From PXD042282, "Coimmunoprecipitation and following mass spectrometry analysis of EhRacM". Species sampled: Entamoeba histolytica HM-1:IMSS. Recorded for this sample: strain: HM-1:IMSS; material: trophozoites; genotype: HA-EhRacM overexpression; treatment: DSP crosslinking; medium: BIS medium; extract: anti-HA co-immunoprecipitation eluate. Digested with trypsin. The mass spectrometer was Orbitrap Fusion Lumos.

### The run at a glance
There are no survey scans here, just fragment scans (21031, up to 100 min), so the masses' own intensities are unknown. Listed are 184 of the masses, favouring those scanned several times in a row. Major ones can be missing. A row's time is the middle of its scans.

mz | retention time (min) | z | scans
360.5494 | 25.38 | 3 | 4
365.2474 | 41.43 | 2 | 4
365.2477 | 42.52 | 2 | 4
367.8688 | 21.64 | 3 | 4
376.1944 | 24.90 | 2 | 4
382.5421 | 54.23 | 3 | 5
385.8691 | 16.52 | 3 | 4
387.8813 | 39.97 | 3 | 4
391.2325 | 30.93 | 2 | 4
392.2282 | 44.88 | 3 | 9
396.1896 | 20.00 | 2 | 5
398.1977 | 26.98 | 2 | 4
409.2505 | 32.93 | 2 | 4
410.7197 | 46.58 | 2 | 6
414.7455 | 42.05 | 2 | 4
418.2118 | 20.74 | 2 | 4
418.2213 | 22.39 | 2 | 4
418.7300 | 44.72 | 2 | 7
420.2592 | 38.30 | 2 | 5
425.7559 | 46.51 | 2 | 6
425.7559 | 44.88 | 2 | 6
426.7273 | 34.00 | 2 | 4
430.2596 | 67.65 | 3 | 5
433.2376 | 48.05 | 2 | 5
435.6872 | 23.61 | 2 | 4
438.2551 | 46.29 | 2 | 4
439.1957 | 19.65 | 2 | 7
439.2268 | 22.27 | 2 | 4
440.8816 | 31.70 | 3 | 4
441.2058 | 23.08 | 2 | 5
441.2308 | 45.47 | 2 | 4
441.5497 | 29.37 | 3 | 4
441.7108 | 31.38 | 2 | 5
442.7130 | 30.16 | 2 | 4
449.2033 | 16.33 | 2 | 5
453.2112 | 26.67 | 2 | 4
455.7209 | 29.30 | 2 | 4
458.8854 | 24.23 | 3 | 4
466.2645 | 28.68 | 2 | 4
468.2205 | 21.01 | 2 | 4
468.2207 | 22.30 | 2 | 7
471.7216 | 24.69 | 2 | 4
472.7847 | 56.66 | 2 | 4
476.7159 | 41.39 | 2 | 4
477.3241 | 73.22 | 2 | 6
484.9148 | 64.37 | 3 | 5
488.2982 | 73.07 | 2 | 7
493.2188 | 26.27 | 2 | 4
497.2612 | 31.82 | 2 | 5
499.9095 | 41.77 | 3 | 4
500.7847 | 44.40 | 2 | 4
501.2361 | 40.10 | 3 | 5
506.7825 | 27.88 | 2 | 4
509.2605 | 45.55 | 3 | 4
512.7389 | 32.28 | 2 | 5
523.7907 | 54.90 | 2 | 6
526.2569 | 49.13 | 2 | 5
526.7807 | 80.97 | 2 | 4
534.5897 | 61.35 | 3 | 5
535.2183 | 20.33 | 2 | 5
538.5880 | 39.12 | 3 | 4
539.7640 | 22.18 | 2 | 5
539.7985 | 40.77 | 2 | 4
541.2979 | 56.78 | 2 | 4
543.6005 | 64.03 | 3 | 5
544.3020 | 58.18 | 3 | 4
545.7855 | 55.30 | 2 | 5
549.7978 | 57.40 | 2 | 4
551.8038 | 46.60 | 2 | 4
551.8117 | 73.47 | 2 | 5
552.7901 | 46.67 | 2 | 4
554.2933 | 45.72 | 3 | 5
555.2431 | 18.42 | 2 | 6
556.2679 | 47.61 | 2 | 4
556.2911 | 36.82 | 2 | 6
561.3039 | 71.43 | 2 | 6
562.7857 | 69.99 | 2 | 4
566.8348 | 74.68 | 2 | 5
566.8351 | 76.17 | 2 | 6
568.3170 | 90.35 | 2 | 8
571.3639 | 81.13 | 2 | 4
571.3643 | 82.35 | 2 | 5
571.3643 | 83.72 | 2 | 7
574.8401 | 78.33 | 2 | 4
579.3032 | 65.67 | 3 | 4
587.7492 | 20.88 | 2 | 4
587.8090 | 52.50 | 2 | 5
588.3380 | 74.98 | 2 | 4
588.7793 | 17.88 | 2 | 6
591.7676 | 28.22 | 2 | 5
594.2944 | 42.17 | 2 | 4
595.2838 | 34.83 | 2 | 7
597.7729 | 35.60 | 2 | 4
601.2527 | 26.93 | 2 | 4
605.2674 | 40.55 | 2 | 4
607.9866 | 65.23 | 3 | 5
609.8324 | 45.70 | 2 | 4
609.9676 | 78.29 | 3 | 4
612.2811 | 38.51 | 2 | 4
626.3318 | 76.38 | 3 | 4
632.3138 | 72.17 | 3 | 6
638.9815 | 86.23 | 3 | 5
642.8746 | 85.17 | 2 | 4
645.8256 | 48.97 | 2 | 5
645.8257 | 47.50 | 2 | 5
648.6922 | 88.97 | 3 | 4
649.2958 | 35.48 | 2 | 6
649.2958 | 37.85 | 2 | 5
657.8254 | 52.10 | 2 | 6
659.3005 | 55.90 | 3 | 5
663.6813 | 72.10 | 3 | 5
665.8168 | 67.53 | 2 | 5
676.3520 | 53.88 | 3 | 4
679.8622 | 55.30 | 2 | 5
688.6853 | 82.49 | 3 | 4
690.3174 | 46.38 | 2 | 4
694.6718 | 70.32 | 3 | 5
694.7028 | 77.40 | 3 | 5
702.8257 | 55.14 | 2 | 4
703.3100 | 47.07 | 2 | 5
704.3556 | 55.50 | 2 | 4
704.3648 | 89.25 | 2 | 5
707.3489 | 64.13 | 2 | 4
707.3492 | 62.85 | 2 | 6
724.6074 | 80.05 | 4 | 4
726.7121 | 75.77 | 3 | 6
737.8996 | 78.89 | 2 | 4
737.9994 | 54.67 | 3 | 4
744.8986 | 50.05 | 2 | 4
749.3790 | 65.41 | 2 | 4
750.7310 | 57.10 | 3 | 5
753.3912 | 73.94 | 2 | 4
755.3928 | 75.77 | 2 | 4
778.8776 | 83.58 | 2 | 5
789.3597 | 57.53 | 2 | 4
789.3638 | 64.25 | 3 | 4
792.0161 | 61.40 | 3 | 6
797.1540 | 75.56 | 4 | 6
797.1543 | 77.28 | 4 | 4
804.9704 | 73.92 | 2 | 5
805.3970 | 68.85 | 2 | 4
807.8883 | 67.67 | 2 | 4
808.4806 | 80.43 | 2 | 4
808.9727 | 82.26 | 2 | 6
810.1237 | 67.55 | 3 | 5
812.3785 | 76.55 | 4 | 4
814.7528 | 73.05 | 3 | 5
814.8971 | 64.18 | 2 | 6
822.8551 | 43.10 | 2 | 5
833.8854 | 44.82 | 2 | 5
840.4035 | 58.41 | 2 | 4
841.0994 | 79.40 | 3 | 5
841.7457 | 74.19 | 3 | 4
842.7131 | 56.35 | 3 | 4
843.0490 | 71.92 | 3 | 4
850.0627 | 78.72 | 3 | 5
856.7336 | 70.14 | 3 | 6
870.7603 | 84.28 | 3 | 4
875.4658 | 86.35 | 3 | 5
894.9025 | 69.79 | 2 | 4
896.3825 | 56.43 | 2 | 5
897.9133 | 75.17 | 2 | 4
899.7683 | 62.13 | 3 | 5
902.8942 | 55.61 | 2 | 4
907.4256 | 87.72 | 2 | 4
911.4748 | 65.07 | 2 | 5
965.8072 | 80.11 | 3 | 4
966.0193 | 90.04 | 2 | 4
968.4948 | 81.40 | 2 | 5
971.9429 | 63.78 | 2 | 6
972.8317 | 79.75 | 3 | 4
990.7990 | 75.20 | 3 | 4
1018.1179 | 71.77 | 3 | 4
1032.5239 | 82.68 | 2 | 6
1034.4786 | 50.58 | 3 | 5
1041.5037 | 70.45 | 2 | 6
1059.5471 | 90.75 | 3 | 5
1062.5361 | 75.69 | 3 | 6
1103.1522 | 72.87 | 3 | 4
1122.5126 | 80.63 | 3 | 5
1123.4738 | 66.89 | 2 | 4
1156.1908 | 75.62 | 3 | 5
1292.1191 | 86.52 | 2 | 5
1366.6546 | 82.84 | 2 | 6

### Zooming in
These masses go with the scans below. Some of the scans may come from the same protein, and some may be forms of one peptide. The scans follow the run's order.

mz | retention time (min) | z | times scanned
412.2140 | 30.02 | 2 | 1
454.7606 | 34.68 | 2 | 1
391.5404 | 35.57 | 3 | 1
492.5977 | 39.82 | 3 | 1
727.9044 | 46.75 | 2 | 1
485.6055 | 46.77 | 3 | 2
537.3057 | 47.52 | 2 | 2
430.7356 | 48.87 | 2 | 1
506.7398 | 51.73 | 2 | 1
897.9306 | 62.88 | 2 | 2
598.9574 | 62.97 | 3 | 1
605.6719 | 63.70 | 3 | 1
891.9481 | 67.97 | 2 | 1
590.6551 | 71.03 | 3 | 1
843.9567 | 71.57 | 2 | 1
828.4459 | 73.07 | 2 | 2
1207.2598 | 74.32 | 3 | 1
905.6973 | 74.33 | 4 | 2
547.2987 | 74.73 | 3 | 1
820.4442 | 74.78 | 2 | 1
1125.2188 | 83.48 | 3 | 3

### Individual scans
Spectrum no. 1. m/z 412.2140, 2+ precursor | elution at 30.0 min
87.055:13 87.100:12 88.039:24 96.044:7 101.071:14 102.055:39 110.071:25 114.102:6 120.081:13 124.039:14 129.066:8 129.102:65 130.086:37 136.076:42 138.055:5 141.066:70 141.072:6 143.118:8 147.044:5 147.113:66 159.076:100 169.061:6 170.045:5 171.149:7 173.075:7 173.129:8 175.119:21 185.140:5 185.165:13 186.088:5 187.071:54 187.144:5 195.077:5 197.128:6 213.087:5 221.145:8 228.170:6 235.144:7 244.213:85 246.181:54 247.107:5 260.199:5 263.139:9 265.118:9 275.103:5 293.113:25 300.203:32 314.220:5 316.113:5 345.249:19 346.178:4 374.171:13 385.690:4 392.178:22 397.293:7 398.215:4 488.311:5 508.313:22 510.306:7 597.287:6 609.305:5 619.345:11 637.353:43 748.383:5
Annotated peaks:
a2 159.076
y1 147.113
y1-H2O 129.102
y2 246.181
b2 187.071
y5 637.353
Imm-Y 136.076
Imm-E 102.055
y1-NH3 130.086
internal EYV 392.178
y4 508.313
y3 345.249
internal EYV-H2O 374.171
y5-H2O 619.345
y2-H2O 228.170
b2-H2O 169.061
y6-H2O 748.383
b3 316.113
Top candidate: GEEYVVK (probable, 90%)
From: NAD(FAD)-dependent dehydrogenase, putative (EHI_099700, C4M6H3)

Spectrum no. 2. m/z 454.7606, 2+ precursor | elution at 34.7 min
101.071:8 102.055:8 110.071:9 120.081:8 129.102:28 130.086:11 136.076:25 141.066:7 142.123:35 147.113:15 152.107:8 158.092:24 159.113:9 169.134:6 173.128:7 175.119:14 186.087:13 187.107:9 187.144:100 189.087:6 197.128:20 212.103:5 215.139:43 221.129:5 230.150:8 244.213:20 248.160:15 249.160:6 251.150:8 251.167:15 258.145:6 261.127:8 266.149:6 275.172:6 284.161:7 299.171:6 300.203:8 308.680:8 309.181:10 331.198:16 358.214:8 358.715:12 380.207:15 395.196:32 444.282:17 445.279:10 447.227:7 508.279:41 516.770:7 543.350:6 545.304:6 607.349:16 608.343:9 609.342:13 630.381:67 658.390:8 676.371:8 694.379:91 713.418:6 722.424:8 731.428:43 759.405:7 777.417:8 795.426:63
Annotated peaks:
a2 187.144
y6 694.379
y6-CH4SO 630.381
y7 795.426
y7-CH4SO 731.428
b2 215.139
y4 508.279
y3 395.196
y1-H2O 129.102
b2-H2O 197.128
y4-CH4SO 444.282
y3-CH4SO 331.198
y5 607.349
y1 147.113
y2 248.160
y1-NH3 130.086
internal SV-CO 159.113
internal SV 187.107
y7-H2O 777.417
y2-H2O 230.150
internal IM[+15.9949] 261.127
y6-H2O 676.371
internal SVIM[+15.9949] 447.227
b3-H2O 284.161
y5-CH4SO 543.350
internal TS 189.087
Top candidate: ITSVIM[+15.9949]TK (secure, 99%)
From: NAD(FAD)-dependent dehydrogenase, putative (EHI_099700, C4M6H3)

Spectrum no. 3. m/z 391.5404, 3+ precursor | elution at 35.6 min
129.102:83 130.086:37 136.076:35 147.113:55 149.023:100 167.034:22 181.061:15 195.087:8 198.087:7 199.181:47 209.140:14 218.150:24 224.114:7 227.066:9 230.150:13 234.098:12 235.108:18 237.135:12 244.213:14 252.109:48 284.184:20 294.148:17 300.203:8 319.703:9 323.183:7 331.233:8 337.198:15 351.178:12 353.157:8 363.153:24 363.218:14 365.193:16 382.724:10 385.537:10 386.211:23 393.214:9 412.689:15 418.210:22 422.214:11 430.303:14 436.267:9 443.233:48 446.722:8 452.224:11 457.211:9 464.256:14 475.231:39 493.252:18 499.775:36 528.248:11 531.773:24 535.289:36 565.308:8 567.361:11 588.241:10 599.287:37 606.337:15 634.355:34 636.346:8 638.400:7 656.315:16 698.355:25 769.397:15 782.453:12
Annotated peaks:
y1-H2O 129.102
y1 147.113
y1-NH3 130.086
y2 218.150
b7-H2O^2 363.153
y5^2 284.184
b8-H2O^2 412.689
y4 430.303
y7^2 363.218
y8 782.453
y5 567.361
prec-H2O^3 385.537
y8-H2O^2 382.724
b6-H2O 588.241
y6^2 319.703
b2-NH3 227.066
y3 331.233
internal GSAH 353.157
y6 638.400
Top candidate: QDFGSAHVIAK (secure, 99%)
From: NAD(FAD)-dependent dehydrogenase, putative (EHI_099700, C4M6H3)

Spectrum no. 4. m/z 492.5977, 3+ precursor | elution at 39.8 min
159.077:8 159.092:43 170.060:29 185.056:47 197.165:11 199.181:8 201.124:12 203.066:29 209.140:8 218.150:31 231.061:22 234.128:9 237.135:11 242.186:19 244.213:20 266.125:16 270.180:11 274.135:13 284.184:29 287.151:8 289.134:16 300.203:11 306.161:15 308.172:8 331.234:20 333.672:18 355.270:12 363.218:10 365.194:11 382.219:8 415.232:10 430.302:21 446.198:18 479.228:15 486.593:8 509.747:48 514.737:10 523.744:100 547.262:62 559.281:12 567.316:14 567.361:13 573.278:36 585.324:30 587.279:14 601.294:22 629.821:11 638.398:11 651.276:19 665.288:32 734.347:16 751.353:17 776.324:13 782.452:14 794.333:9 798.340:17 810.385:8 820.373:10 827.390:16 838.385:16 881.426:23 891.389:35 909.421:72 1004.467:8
Compared with scan 3, this peptide measures about 303.17 Da heavier. The peaks in common include scan 3's y2, y3, y4, y5, y5^2, y6, y7^2 and y8.
Annotated peaks:
b9^2 523.744
b8 909.421
b4 547.262
b10^2 573.278
y2 218.150
y5^2 284.184
a8 881.426
y4 430.302
y3 331.234
b6 751.353
b7 838.385
y8 782.452
y5 567.361
b4^2 274.135
y2-NH3 201.124
b11^2 629.821
y6 638.398
internal HV 237.135
y7^2 363.218
b9-H2O^2 514.737
b7-H2O 820.373
b2-NH3 287.151
internal AHV 308.172
prec-H2O^3 486.593
a7 810.385
internal SA 159.077
internal HV-CO 209.140
Top candidate: FRQDFGSAHVIAK (secure, 99%)
From: NAD(FAD)-dependent dehydrogenase, putative (EHI_099700, C4M6H3)
Likely interfering peptide: DDLKLPEGEM[+15.9949]GQK [z=3] - b2 231.061, y4 479.228, b5 585.324, y6 665.288, y7 794.333, y8 891.389, y9 1004.467

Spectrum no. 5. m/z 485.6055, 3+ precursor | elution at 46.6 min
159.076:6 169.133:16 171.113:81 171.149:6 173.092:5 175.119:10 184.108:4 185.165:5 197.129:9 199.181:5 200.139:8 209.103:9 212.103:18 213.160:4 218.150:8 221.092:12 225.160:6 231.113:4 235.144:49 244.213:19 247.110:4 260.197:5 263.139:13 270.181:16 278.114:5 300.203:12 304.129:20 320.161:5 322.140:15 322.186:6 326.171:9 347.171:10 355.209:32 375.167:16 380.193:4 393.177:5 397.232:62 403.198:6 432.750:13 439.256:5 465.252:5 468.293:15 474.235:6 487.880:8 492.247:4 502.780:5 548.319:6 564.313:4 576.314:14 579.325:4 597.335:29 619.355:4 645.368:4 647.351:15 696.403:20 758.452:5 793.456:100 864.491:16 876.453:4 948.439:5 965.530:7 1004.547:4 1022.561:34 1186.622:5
Annotated peaks:
y7 793.456
b2 171.113
y7^2 397.232
internal VY-CO 235.144
y10 1022.561
y3 355.209
y5 597.335
internal YGT-H2O 304.129
y6 696.403
b3 270.181
internal PV-CO 169.133
y8 864.491
internal PVEIHA 647.351
internal YGT 322.140
y4 468.293
internal PVEIH 576.314
y8^2 432.750
internal VY 263.139
internal YG 221.092
internal HA 209.103
internal PV 197.129
internal PVE 326.171
y2-H2O 200.139
y2 218.150
internal IHA 322.186
internal GT 159.076
internal PVEI 439.256
y10-H2O^2 502.780
internal VYG 320.161
internal YGTA 393.177
internal TA 173.092
y10-H2O 1004.547
internal EIH 380.193
y5-H2O 579.325
Top candidate: AVVYGTAPVEIHAK (secure, 99%)
From: NAD(FAD)-dependent dehydrogenase, putative (EHI_099700, C4M6H3)

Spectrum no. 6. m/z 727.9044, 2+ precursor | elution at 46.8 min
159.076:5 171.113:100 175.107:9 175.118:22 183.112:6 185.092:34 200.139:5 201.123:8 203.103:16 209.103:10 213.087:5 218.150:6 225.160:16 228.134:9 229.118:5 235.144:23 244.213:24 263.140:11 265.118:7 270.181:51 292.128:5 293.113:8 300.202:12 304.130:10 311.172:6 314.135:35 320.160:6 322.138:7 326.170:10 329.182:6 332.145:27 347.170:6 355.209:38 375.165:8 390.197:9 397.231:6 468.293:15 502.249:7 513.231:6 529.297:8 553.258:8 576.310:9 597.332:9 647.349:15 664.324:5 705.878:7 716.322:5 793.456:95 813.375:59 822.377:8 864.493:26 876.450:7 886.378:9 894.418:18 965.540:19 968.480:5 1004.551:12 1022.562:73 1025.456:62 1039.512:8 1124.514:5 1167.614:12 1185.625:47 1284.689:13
Same neutral mass as scan 5, at another charge and at about the same time. Recurring here: scan 5's y2, y3, y4, y5, y7, y7^2, y8 and y10.
Annotated peaks:
b2 171.113
y7 793.456
y10 1022.562
b3 270.181
y11 1185.625
y3 355.209
y8 864.493
internal VY-CO 235.144
y9 965.540
internal PVEIHA 647.349
y4 468.293
y12 1284.689
y10-H2O 1004.551
y11-H2O 1167.614
internal VY 263.140
internal YGT-H2O 304.130
internal PVE 326.170
internal HA 209.103
y5 597.332
internal PVEIH 576.310
y2-NH3 201.123
internal YGT 322.138
y2 218.150
y7^2 397.231
internal VYG 320.160
y2-H2O 200.139
internal GT 159.076
internal VE 229.118
Top candidate: AVVYGTAPVEIHAK (secure, 99%)
From: NAD(FAD)-dependent dehydrogenase, putative (EHI_099700, C4M6H3)

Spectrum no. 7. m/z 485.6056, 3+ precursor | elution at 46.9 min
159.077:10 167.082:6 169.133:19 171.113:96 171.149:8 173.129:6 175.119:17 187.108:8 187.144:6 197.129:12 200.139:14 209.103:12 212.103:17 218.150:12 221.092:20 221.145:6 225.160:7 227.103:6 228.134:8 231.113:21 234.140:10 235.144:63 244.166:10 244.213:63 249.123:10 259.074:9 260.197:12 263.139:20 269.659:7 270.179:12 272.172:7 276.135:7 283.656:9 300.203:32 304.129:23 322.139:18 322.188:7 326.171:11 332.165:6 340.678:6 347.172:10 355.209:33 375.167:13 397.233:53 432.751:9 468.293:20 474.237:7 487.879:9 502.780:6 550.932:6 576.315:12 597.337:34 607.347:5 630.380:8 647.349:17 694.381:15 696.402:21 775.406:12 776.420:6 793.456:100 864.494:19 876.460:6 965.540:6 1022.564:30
Same precursor as scan 5 and at about the same time. Shared peaks include that scan's y4, y5, y6, y7, y7^2, y8, y8^2 and y10.
Annotated peaks:
y7 793.456
b2 171.113
internal VY-CO 235.144
y7^2 397.233
y5 597.337
y3 355.209
y10 1022.564
internal YGT-H2O 304.129
y6 696.402
y4 468.293
internal YG 221.092
internal VY 263.139
internal PV-CO 169.133
y8 864.494
internal YGT 322.139
internal PVEIHA 647.349
y2-H2O 200.139
b3 270.179
internal HA 209.103
y2 218.150
internal PV 197.129
internal PVEIH 576.315
internal PVE 326.171
internal GT 159.077
y8^2 432.751
internal IHA 322.188
y9 965.540
y10-H2O^2 502.780
Top candidate: AVVYGTAPVEIHAK (secure, 99%)
From: NAD(FAD)-dependent dehydrogenase, putative (EHI_099700, C4M6H3)

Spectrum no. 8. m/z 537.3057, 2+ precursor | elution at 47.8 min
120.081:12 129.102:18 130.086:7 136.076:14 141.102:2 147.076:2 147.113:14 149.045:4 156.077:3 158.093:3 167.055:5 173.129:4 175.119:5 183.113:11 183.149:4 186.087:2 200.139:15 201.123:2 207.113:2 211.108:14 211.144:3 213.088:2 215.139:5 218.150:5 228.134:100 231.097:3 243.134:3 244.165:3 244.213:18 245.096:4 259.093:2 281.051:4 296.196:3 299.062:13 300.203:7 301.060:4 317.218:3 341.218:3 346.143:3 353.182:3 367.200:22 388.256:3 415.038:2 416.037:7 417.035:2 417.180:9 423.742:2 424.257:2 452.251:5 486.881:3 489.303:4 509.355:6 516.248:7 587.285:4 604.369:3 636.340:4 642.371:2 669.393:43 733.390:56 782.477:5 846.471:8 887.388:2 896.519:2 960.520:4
Annotated peaks:
b2 228.134
y7 733.390
y7-CH4SO 669.393
y7^2 367.200
y1-H2O 129.102
a2 200.139
b2-NH3 211.108
y1 147.113
internal PM[+15.9949]TA 417.180
y8 846.471
y1-NH3 130.086
internal PM[+15.9949]TAV 516.248
y8-CH4SO 782.477
y2 218.150
internal PM[+15.9949] 245.096
internal PM[+15.9949]TAVA 587.285
internal IP-CO 183.149
y5 489.303
y6 636.340
y9 960.520
b3 341.218
internal PM[+15.9949]T 346.143
internal IP 211.144
y4 388.256
y3 317.218
y8^2 423.742
y2-NH3 201.123
y9-CH4SO 896.519
Top candidate: LNIPM[+15.9949]TAVAK (secure, 99%)
From: NAD(FAD)-dependent dehydrogenase, putative (EHI_099700, C4M6H3)

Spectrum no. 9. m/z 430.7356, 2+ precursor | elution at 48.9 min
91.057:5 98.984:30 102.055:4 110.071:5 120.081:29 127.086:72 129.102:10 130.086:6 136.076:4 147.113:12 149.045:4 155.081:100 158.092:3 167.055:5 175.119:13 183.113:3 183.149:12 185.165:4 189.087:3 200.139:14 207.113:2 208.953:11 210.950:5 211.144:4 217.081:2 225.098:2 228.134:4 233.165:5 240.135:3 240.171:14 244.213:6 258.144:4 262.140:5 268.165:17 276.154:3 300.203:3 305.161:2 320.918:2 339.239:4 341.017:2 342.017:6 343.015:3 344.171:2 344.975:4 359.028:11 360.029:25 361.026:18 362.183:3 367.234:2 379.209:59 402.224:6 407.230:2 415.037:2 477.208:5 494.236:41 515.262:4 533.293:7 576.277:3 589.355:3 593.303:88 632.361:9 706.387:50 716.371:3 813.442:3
Annotated peaks:
b2 155.081
y5 593.303
a2 127.086
y3 379.209
y6 706.387
y4 494.236
Imm-F 120.081
b3 268.165
a3 240.171
y1 175.119
internal PI-CO 183.149
y7^2 402.224
y4-NH3 477.208
internal PI 211.144
a4 339.239
y1-NH3 158.092
y5-NH3 576.277
y3-NH3 362.183
b4 367.234
y2-NH3 305.161
Top candidate: GPIVDGFR (secure, 99%)
From: NAD(FAD)-dependent dehydrogenase, putative (EHI_099700, C4M6H3)

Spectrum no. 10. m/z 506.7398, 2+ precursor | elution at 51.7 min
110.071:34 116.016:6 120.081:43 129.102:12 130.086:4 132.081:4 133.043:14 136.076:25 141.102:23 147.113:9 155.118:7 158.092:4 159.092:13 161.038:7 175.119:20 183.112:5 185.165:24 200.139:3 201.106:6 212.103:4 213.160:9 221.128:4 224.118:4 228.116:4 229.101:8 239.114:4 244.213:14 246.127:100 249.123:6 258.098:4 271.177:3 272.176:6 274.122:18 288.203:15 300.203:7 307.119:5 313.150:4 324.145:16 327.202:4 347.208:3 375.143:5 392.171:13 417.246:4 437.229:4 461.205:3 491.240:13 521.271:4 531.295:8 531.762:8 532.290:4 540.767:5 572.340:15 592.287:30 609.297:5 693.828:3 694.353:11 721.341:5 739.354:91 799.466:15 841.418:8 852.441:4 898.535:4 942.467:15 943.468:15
Annotated peaks:
y6 739.354
Imm-F 120.081
y5 592.287
y1 175.119
b2 274.122
a1 133.043
y4 491.240
y3 392.171
internal FT 249.123
y3-NH3 375.143
y6-H2O 721.341
y7 852.441
y1-NH3 158.092
internal FT-CO 221.128
Top candidate: C[+57.0215]IFTVGC[+57.0215]R (secure, 99%)
From: NAD(FAD)-dependent dehydrogenase, putative (EHI_099700, C4M6H3)

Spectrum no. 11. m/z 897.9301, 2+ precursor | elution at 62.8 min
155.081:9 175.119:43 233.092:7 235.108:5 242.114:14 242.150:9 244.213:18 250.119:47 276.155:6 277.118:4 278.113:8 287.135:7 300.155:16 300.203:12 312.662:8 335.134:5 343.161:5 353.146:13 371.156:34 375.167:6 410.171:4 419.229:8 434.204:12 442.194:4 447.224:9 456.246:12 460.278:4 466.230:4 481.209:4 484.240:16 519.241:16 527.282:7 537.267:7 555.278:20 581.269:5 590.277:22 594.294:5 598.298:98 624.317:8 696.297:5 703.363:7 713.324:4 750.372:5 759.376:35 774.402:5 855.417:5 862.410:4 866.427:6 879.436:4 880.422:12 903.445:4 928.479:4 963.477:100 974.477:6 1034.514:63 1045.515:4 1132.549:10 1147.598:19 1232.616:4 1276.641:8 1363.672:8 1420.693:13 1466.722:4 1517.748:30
Annotated peaks:
y9 963.477
y10 1034.514
a2 250.119
y15^2 759.376
internal PGSE 371.156
y15 1517.748
y6 590.277
internal PGSEIA 555.278
y11 1147.598
y5 519.241
internal PGSEI 484.240
internal PGS 242.114
y14 1420.693
internal PG 155.081
internal IAG 242.150
y13 1363.672
b2 278.113
y7 703.363
b3 375.167
y2 276.155
y8 866.427
y15-H2O^2 750.372
Top candidate: NYPGSEIAPYIAGGEEK (secure, 99%)
From: NAD(FAD)-dependent dehydrogenase, putative (EHI_099700, C4M6H3)

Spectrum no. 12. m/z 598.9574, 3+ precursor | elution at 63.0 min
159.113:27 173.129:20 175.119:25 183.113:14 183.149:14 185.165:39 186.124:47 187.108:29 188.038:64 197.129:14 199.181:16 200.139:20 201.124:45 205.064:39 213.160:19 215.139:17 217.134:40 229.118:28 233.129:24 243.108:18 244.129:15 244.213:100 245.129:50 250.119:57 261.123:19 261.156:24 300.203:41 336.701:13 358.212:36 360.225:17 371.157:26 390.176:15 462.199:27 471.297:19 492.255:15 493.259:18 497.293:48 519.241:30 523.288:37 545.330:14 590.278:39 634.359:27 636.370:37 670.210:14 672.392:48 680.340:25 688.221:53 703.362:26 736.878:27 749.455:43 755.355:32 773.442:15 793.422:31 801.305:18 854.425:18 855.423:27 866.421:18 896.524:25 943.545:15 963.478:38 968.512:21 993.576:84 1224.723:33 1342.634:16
Same neutral mass as scan 11, in a different charge state and at about the same time. Shared peaks include scan 11's y5, y6, y7, y8 and y9.
Annotated peaks:
a2 250.119
y6 590.278
y9 963.478
y5 519.241
y7 703.362
y8 866.421
Top candidate: NYPGSEIAPYIAGGEEK (probable, 90%)
From: NAD(FAD)-dependent dehydrogenase, putative (EHI_099700, C4M6H3)
Likely interfering peptide: VSSIGKPLAGLTPTVIDK [z=3] - b2 187.108, y6 672.392, y7 773.442, y9 943.545, y12 1224.723

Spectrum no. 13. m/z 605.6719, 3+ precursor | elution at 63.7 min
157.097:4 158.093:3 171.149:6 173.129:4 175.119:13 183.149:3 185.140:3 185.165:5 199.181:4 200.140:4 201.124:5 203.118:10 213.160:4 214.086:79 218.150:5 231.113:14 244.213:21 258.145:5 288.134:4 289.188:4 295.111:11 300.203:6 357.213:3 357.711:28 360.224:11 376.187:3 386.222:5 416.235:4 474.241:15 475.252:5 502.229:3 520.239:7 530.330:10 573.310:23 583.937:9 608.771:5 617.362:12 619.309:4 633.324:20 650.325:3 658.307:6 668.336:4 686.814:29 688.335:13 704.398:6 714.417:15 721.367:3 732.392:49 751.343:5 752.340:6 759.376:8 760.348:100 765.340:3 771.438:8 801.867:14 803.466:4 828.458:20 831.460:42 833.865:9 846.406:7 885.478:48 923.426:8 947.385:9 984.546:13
Annotated peaks:
b6 732.392
y11 885.478
b7 831.460
y8^2 357.711
b5 633.324
y10 828.458
y8 714.417
y12 984.546
y7 617.362
y4 360.224
y6 530.330
y9 771.438
b4 520.239
a6 704.398
y9^2 386.222
b2 258.145
y2 218.150
y2-NH3 201.124
internal FDIV 475.252
a7 803.466
y3 289.188
b7^2 416.235
y2-H2O 200.140
b4-H2O 502.229
internal FDI 376.187
Top candidate: KEFDIVVVGGGPSGLAAAK (secure, 99%)
From: NAD(FAD)-dependent dehydrogenase, putative (EHI_099700, C4M6H3)

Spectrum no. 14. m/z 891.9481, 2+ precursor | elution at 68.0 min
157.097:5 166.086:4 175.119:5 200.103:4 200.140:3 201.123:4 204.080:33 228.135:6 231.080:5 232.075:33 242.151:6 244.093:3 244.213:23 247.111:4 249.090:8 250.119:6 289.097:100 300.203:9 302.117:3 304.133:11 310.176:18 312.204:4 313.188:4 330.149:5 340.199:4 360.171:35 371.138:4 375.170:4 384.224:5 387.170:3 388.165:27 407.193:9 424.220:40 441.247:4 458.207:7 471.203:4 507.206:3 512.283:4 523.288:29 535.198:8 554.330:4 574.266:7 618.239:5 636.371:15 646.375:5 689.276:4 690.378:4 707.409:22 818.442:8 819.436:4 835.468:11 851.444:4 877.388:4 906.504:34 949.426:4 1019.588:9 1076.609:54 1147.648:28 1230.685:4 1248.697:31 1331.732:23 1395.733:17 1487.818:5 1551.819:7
Annotated peaks:
b3 289.097
y10 1076.609
y3 424.220
a4 360.171
y8 906.504
b2 232.075
a2 204.080
y12 1248.697
y4 523.288
y11 1147.648
b4 388.165
y13-CH4SO 1331.732
y6 707.409
y2 310.176
y13 1395.733
y5 636.371
internal GVM[+15.9949] 304.133
y7 835.468
y9 1019.588
y3-NH3 407.193
b5 535.198
internal M[+15.9949]T 249.090
y7-NH3 818.442
y15 1551.819
internal AGV 228.135
internal AGL 242.151
internal M[+15.9949]T-H2O 231.080
y15-CH4SO 1487.818
b6-H2O 618.239
internal LAQA 384.224
internal GV 157.097
y12-H2O 1230.685
b7-H2O 689.276
b9 877.388
internal VM[+15.9949] 247.111
internal AGVM[+15.9949] 375.170
internal AQ 200.103
b5-CH4SO 471.203
y6-NH3 690.378
internal LAQ 313.188
a5 507.206
Top candidate: C[+57.0215]AGVM[+15.9949]TAGLAQALVNYK (secure, 99%)
From: NAD(FAD)-dependent dehydrogenase, putative (EHI_099700, C4M6H3)

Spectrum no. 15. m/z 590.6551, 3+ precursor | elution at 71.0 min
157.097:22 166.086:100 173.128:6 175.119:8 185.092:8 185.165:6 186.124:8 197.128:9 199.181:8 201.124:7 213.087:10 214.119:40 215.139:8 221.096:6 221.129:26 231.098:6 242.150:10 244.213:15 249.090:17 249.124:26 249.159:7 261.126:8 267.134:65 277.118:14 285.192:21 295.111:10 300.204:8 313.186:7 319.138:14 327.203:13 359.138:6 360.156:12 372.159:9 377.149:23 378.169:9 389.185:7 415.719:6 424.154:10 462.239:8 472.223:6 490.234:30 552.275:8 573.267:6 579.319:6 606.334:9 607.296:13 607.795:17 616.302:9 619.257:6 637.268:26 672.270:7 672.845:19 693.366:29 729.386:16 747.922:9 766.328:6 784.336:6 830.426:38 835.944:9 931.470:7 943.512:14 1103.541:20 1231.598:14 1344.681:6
Annotated peaks:
b3 214.119
y8 830.426
y7 693.366
b2 157.097
a4 285.192
y10 1103.541
y12^2 672.845
y11-NH3^2 607.795
y13^2 729.386
y11 1231.598
y9 943.512
y11-H2O^2 607.296
internal GGVL 327.203
y6 606.334
y11^2 616.302
y16^2 835.944
y1 175.119
a3 186.124
y10^2 552.275
b4 313.186
y12 1344.681
y8^2 415.719
Top candidate: VGGVLLQC[+57.0215]IHSGFGLGR (secure, 99%)
From: NAD(FAD)-dependent dehydrogenase, putative (EHI_099700, C4M6H3)

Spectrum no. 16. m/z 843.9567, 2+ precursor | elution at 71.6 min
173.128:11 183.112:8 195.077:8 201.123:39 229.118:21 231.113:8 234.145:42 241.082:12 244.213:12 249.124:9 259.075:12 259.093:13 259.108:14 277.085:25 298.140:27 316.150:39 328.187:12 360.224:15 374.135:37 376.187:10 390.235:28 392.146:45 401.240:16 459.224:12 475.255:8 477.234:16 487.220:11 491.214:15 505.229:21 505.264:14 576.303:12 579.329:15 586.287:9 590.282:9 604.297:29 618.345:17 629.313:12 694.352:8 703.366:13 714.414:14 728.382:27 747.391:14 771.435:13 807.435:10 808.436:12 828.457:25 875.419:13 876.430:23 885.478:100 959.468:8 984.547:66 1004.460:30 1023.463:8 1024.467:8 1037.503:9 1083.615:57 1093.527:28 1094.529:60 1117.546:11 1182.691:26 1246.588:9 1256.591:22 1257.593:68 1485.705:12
Relative to scan 13, this peptide measures about 128.10 Da lighter. The peaks in common include that scan's y4, y8, y9, y10, y11 and y12. Moved by the same mass: that scan's b4 to 392.146 (b3 here), b5 to 505.229 (b4 here), b6 to 604.297 (b5 here), b7 to 703.366 (b6 here).
Annotated peaks:
y11 885.478
y12 984.547
y13 1083.615
b3 392.146
y2-NH3 201.123
b3-H2O 374.135
b5 604.297
y14 1182.691
y10 828.457
b4 505.229
a4 477.234
y4 360.224
y8 714.414
b2-H2O 259.108
b6 703.366
y9 771.435
a5 576.303
internal DIV 328.187
b4-H2O 487.220
internal FDI 376.187
b5-H2O 586.287
a2 249.124
internal FDIV 475.255
Top candidate: EFDIVVVGGGPSGLAAAK (secure, 99%)
From: NAD(FAD)-dependent dehydrogenase, putative (EHI_099700, C4M6H3)
Likely interfering peptide: KLEEEVM[+15.9949]ELEEEM[+15.9949]EELDGVSK [z=3] - y2 234.145, y4 390.235, y5 505.264, y6 618.345, b5 629.313, b6 728.382, y7 747.391, b7 875.419, y8 876.430, b8 1004.460, y9 1023.463, b9 1117.546, b10 1246.588

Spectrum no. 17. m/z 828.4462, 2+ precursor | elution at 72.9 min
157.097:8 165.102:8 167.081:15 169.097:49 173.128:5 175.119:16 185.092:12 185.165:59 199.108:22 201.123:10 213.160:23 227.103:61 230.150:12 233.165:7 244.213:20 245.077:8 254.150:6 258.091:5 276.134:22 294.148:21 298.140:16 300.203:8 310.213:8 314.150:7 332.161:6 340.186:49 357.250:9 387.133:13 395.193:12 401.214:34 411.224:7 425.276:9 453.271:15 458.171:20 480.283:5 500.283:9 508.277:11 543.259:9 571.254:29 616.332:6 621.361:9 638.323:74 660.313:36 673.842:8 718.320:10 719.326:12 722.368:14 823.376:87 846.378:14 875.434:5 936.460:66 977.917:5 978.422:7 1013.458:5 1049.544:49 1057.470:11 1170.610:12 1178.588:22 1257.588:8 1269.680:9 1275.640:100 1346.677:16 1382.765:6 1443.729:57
Annotated peaks:
y10 1275.640
y6 823.376
y10^2 638.323
y7 936.460
internal PE 227.103
a2 185.165
y12 1443.729
internal PA 169.097
internal PEL 340.186
y8 1049.544
y5 660.313
y3 401.214
b2 213.160
y9 1178.588
internal PE-CO 199.108
y1 175.119
internal APE 298.140
y11 1346.677
internal PELL 453.271
y12^2 722.368
internal PAPE 395.193
internal PAPEL 508.277
internal PAPELL 621.361
y4 500.283
b3 310.213
y11^2 673.842
internal APEL 411.224
internal PELLY 616.332
Top candidate: VIPAPELLYC[+57.0215]VPER (secure, 99%)
From: NAD(FAD)-dependent dehydrogenase, putative (EHI_099700, C4M6H3)

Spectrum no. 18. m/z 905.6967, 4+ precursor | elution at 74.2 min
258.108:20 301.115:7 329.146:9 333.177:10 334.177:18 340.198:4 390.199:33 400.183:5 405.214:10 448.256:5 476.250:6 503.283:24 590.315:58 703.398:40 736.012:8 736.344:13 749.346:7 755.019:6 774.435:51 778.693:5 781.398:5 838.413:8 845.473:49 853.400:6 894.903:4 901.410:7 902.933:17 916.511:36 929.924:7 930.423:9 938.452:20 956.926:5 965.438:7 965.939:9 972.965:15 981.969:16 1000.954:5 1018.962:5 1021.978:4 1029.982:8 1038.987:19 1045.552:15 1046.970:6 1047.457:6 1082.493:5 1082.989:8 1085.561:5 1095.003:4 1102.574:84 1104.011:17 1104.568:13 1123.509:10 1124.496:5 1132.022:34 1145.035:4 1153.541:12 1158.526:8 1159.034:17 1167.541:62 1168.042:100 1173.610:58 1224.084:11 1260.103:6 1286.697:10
Annotated peaks:
b23^2+i 1168.042
y12 1102.574
b23^2 1167.541
y13 1173.610
y6 590.315
y8 774.435
y9 845.473
y7 703.398
y10 916.511
b22^2 1132.022
y4 390.199
y5 503.283
b18^2 938.452
internal EGA 258.108
b20^2 1038.987
b3 334.177
b23-NH3^2 1159.034
b17^2 902.933
b19^2 981.969
y11 1045.552
b21^3+i 736.344
b24^2 1224.084
b4 405.214
b22-NH3^2 1123.509
y3 333.177
y14 1286.697
internal AGEA 329.146
b21^3 736.012
b20-H2O^2 1029.982
b16^2 838.413
b23-H2O^2 1158.526
internal NEG 301.115
b22^3 755.019
b5 476.250
a5 448.256
b23^3 778.693
y22-NH3^2 1021.978
b21-NH3^2 1095.003
Top candidate: GIYAAGNQLHVHDLADEASNEGAIAGEAAALSLGGEK (secure, 99%)
From: NAD(FAD)-dependent dehydrogenase, putative (EHI_099700, C4M6H3)

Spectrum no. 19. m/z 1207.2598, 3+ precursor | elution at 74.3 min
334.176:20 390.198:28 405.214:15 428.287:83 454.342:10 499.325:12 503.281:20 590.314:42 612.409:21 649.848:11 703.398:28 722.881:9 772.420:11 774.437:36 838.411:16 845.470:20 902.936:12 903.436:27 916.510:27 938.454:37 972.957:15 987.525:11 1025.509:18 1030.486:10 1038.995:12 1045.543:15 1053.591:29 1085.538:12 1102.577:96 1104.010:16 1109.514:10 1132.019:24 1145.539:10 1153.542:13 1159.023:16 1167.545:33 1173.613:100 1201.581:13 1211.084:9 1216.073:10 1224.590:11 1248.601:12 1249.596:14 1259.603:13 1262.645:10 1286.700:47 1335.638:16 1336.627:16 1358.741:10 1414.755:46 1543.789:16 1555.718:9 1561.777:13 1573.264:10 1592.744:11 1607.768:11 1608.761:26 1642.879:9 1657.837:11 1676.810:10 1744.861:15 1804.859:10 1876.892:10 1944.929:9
Same neutral mass as scan 18, in a different charge state and at about the same time. The peaks in common include scan 18's y7, y8, y9, y10, y11, y12, y13 and y14.
Annotated peaks:
y13 1173.613
y12 1102.577
y14 1286.700
y16 1414.755
y6 590.314
b18^2 938.454
y8 774.437
b23^2 1167.545
y4 390.198
y7 703.398
y10 916.510
b22^2 1132.019
b3 334.176
y9 845.470
y5 503.281
b10 1025.509
y17 1543.789
b23-NH3^2 1159.023
b16^2 838.411
b4 405.214
y19 1744.861
y11 1045.543
b19-H2O^2 972.957
prec-NH3^3 1201.581
b25^2 1259.603
b20^2 1038.995
y26^2 1248.601
b17^2 902.936
y12-NH3 1085.538
y18 1657.837
y22^2 1030.486
b17 1804.859
y21 1944.929
Top candidate: GIYAAGNQLHVHDLADEASNEGAIAGEAAALSLGGEK (secure, 99%)
From: NAD(FAD)-dependent dehydrogenase, putative (EHI_099700, C4M6H3)

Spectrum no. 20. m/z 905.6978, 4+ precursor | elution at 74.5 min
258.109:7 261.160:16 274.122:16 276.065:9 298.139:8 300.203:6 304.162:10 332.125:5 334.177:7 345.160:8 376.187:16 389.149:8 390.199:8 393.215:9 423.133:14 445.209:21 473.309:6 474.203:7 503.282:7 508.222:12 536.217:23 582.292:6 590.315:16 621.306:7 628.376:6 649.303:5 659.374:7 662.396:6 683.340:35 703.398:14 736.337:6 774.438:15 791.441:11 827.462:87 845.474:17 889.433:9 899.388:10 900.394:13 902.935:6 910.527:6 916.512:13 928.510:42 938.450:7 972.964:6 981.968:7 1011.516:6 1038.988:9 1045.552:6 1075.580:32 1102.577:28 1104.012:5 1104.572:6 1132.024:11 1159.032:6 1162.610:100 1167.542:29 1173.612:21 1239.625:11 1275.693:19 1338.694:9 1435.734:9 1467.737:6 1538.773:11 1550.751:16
Same precursor as scan 18 and at about the same time. Shared peaks include that scan's y6, y7, y8, y9, y10, y11, y12 and y13.
Annotated peaks:
y9-H2O 827.462
b23^2 1167.542
y12 1102.577
y13 1173.612
y9 845.474
y6 590.315
y8 774.438
y7 703.398
y10 916.512
b22^2 1132.024
b20^2 1038.988
y4 390.199
b3 334.177
internal EGA 258.109
b18^2 938.450
y5 503.282
b19^2 981.968
y11 1045.552
b23-NH3^2 1159.032
b17^2 902.935
Top candidate: GIYAAGNQLHVHDLADEASNEGAIAGEAAALSLGGEK (secure, 99%)
From: NAD(FAD)-dependent dehydrogenase, putative (EHI_099700, C4M6H3)

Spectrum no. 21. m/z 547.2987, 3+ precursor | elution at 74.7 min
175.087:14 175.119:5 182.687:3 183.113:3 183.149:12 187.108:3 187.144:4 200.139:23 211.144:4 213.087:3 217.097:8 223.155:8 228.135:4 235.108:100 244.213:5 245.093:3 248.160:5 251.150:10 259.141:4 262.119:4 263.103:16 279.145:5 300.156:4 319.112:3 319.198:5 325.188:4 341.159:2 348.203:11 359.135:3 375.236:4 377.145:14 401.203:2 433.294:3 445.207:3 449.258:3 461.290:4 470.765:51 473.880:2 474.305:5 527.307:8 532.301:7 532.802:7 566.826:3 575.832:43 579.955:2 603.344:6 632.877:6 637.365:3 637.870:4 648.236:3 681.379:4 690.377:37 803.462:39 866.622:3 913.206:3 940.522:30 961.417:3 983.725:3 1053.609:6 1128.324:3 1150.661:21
Annotated peaks:
a2 235.108
y8^2 470.765
y10^2 575.832
y7 803.462
y6 690.377
y8 940.522
internal NI-CO 200.139
y10 1150.661
b2 263.103
b3 377.145
internal IP-CO 183.149
internal PIH 348.203
internal IH 251.150
internal IH-CO 223.155
y9^2 527.307
y9 1053.609
y5 603.344
y1 175.119
y4 474.305
internal FN 262.119
internal IP 211.144
internal IPIH 461.290
internal NI 228.135
y2-NH3 259.141
internal NIP 325.188
y3 375.236
b3-H2O 359.135
b2-H2O 245.093
y10-H2O^2 566.826
Top candidate: DFNIPIHLSEVVTR (secure, 99%)
From: NAD(FAD)-dependent dehydrogenase, putative (EHI_099700, C4M6H3)

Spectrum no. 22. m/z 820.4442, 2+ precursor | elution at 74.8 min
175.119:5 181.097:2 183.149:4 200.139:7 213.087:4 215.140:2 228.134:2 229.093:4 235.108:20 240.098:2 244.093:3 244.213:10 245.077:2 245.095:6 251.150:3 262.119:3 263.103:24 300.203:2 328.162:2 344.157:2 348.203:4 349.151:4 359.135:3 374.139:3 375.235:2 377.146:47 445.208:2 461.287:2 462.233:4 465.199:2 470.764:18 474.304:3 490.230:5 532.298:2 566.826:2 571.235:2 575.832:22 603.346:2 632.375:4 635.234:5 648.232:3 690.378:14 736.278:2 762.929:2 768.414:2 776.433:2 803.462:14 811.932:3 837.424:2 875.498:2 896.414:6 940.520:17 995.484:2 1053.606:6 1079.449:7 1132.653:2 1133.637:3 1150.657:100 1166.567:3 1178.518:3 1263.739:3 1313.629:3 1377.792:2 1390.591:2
Same neutral mass as scan 21, in a different charge state and at about the same time. Shared peaks include that scan's y5, y6, y7, y8, y8^2, y9, y10 and y10^2.
Annotated peaks:
y10 1150.657
b3 377.146
b2 263.103
y10^2 575.832
a2 235.108
y8^2 470.764
y8 940.520
y7 803.462
y6 690.378
internal NI-CO 200.139
y9 1053.606
b2-H2O 245.095
b4 490.230
y1 175.119
internal PIH 348.203
a3 349.151
y11^2 632.375
a4 462.233
y4 474.304
y10-NH3 1133.637
internal FN 262.119
internal IH 251.150
b3-H2O 359.135
prec-NH3^2 811.932
y11 1263.739
internal IPIH 461.287
y5 603.346
b7 837.424
y3 375.235
y12 1377.792
y13^2 762.929
internal NI 228.134
y10-H2O^2 566.826
y10-H2O 1132.653
Top candidate: DFNIPIHLSEVVTR (secure, 99%)
From: NAD(FAD)-dependent dehydrogenase, putative (EHI_099700, C4M6H3)

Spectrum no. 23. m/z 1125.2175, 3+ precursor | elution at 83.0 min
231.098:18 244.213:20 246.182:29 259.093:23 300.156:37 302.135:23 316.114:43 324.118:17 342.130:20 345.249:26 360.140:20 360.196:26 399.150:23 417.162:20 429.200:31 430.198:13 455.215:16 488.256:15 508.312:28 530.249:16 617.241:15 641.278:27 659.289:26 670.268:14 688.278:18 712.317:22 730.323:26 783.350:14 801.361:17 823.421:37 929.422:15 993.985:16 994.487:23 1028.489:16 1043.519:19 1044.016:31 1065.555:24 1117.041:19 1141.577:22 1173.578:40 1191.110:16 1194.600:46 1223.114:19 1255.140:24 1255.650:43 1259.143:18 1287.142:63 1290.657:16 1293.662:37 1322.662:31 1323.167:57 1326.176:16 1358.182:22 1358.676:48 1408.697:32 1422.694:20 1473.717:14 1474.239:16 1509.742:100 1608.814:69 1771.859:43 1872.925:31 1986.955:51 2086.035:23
Against scan 1, the neutral mass is about 2550.22 Da heavier. Shared peaks include scan 1's y2, y3 and y4.
Annotated peaks:
y13 1509.742
y14 1608.814
y23^2 1287.142
y24^2+i 1323.167
y17 1986.955
y25^2+i 1358.676
y10 1194.600
y23-CH4SO^2+i 1255.650
y15 1771.859
internal GEE 316.114
y20^2 1173.578
b3 300.156
y7 823.421
y11 1293.662
y12 1408.697
y16 1872.925
y18^2+i 1044.016
b4 429.200
y24^2 1322.662
y2 246.182
y4 508.312
b6-H2O 641.278
internal VLM[+15.9949] 360.196
b7 730.323
y3 345.249
b6 659.289
y23-CH4SO^2 1255.140
y9 1065.555
y17^2+i 994.487
y18 2086.035
internal TEA 302.135
internal EE 259.093
b7-H2O 712.317
b12 1141.577
y25^2 1358.182
internal GEET 417.162
internal EET 360.140
internal EET-H2O 342.130
y26^2 1422.694
y21^2 1223.114
y19^2 1117.041
y18^2 1043.519
internal ET 231.098
b8 801.361
b5 530.249
y21-CH4SO^2 1191.110
y25-CH4SO^2 1326.176
b11 1028.489
y24-CH4SO^2 1290.657
y17^2 993.985
b10 929.422
b8-H2O 783.350
Top candidate: LGEETEAAGAVLM[+15.9949]VNTYVTDVENKGEEYVVK (secure, 99%)
From: NAD(FAD)-dependent dehydrogenase, putative (EHI_099700, C4M6H3)

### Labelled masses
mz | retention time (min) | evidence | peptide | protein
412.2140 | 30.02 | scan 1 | GEEYVVK | NAD(FAD)-dependent dehydrogenase, putative (C4M6H3)
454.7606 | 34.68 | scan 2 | ITSVIM[+15.9949]TK | NAD(FAD)-dependent dehydrogenase, putative (C4M6H3)
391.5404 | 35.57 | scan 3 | QDFGSAHVIAK | NAD(FAD)-dependent dehydrogenase, putative (C4M6H3)
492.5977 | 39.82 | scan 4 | FRQDFGSAHVIAK | NAD(FAD)-dependent dehydrogenase, putative (C4M6H3)
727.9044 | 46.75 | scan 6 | AVVYGTAPVEIHAK | NAD(FAD)-dependent dehydrogenase, putative (C4M6H3)
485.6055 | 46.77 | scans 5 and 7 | AVVYGTAPVEIHAK | NAD(FAD)-dependent dehydrogenase, putative (C4M6H3)
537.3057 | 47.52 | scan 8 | LNIPM[+15.9949]TAVAK | NAD(FAD)-dependent dehydrogenase, putative (C4M6H3)
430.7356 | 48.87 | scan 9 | GPIVDGFR | NAD(FAD)-dependent dehydrogenase, putative (C4M6H3)
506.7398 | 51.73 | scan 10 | C[+57.0215]IFTVGC[+57.0215]R | NAD(FAD)-dependent dehydrogenase, putative (C4M6H3)
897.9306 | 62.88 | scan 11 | NYPGSEIAPYIAGGEEK | NAD(FAD)-dependent dehydrogenase, putative (C4M6H3)
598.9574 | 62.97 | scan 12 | NYPGSEIAPYIAGGEEK | NAD(FAD)-dependent dehydrogenase, putative (C4M6H3)
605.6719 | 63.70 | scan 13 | KEFDIVVVGGGPSGLAAAK | NAD(FAD)-dependent dehydrogenase, putative (C4M6H3)
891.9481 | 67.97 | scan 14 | C[+57.0215]AGVM[+15.9949]TAGLAQALVNYK | NAD(FAD)-dependent dehydrogenase, putative (C4M6H3)
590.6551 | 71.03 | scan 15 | VGGVLLQC[+57.0215]IHSGFGLGR | NAD(FAD)-dependent dehydrogenase, putative (C4M6H3)
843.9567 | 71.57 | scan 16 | EFDIVVVGGGPSGLAAAK | NAD(FAD)-dependent dehydrogenase, putative (C4M6H3)
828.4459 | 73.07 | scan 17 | VIPAPELLYC[+57.0215]VPER | NAD(FAD)-dependent dehydrogenase, putative (C4M6H3)
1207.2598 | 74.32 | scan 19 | GIYAAGNQLHVHDLADEASNEGAIAGEAAALSLGGEK | NAD(FAD)-dependent dehydrogenase, putative (C4M6H3)
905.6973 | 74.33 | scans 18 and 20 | GIYAAGNQLHVHDLADEASNEGAIAGEAAALSLGGEK | NAD(FAD)-dependent dehydrogenase, putative (C4M6H3)
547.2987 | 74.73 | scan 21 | DFNIPIHLSEVVTR | NAD(FAD)-dependent dehydrogenase, putative (C4M6H3)
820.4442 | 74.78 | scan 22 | DFNIPIHLSEVVTR | NAD(FAD)-dependent dehydrogenase, putative (C4M6H3)
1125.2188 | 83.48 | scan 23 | LGEETEAAGAVLM[+15.9949]VNTYVTDVENKGEEYVVK | NAD(FAD)-dependent dehydrogenase, putative (C4M6H3)

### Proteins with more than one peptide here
- Scans 1, 2, 3, 4, 5, 6, 7, 8, 9, 10, 11, 12, 13, 14, 15, 16, 17, 18, 19, 20, 21, 22 and 23: 17 peptides of NAD(FAD)-dependent dehydrogenase, putative (EHI_099700, C4M6H3). These scans cover residues 461-487, 516-534, 554-570, 584-628, 630-637, 651-667, 721-734, 741-748, 797-804, 809-845, 850-863 and 877-889 of its 1066 residues.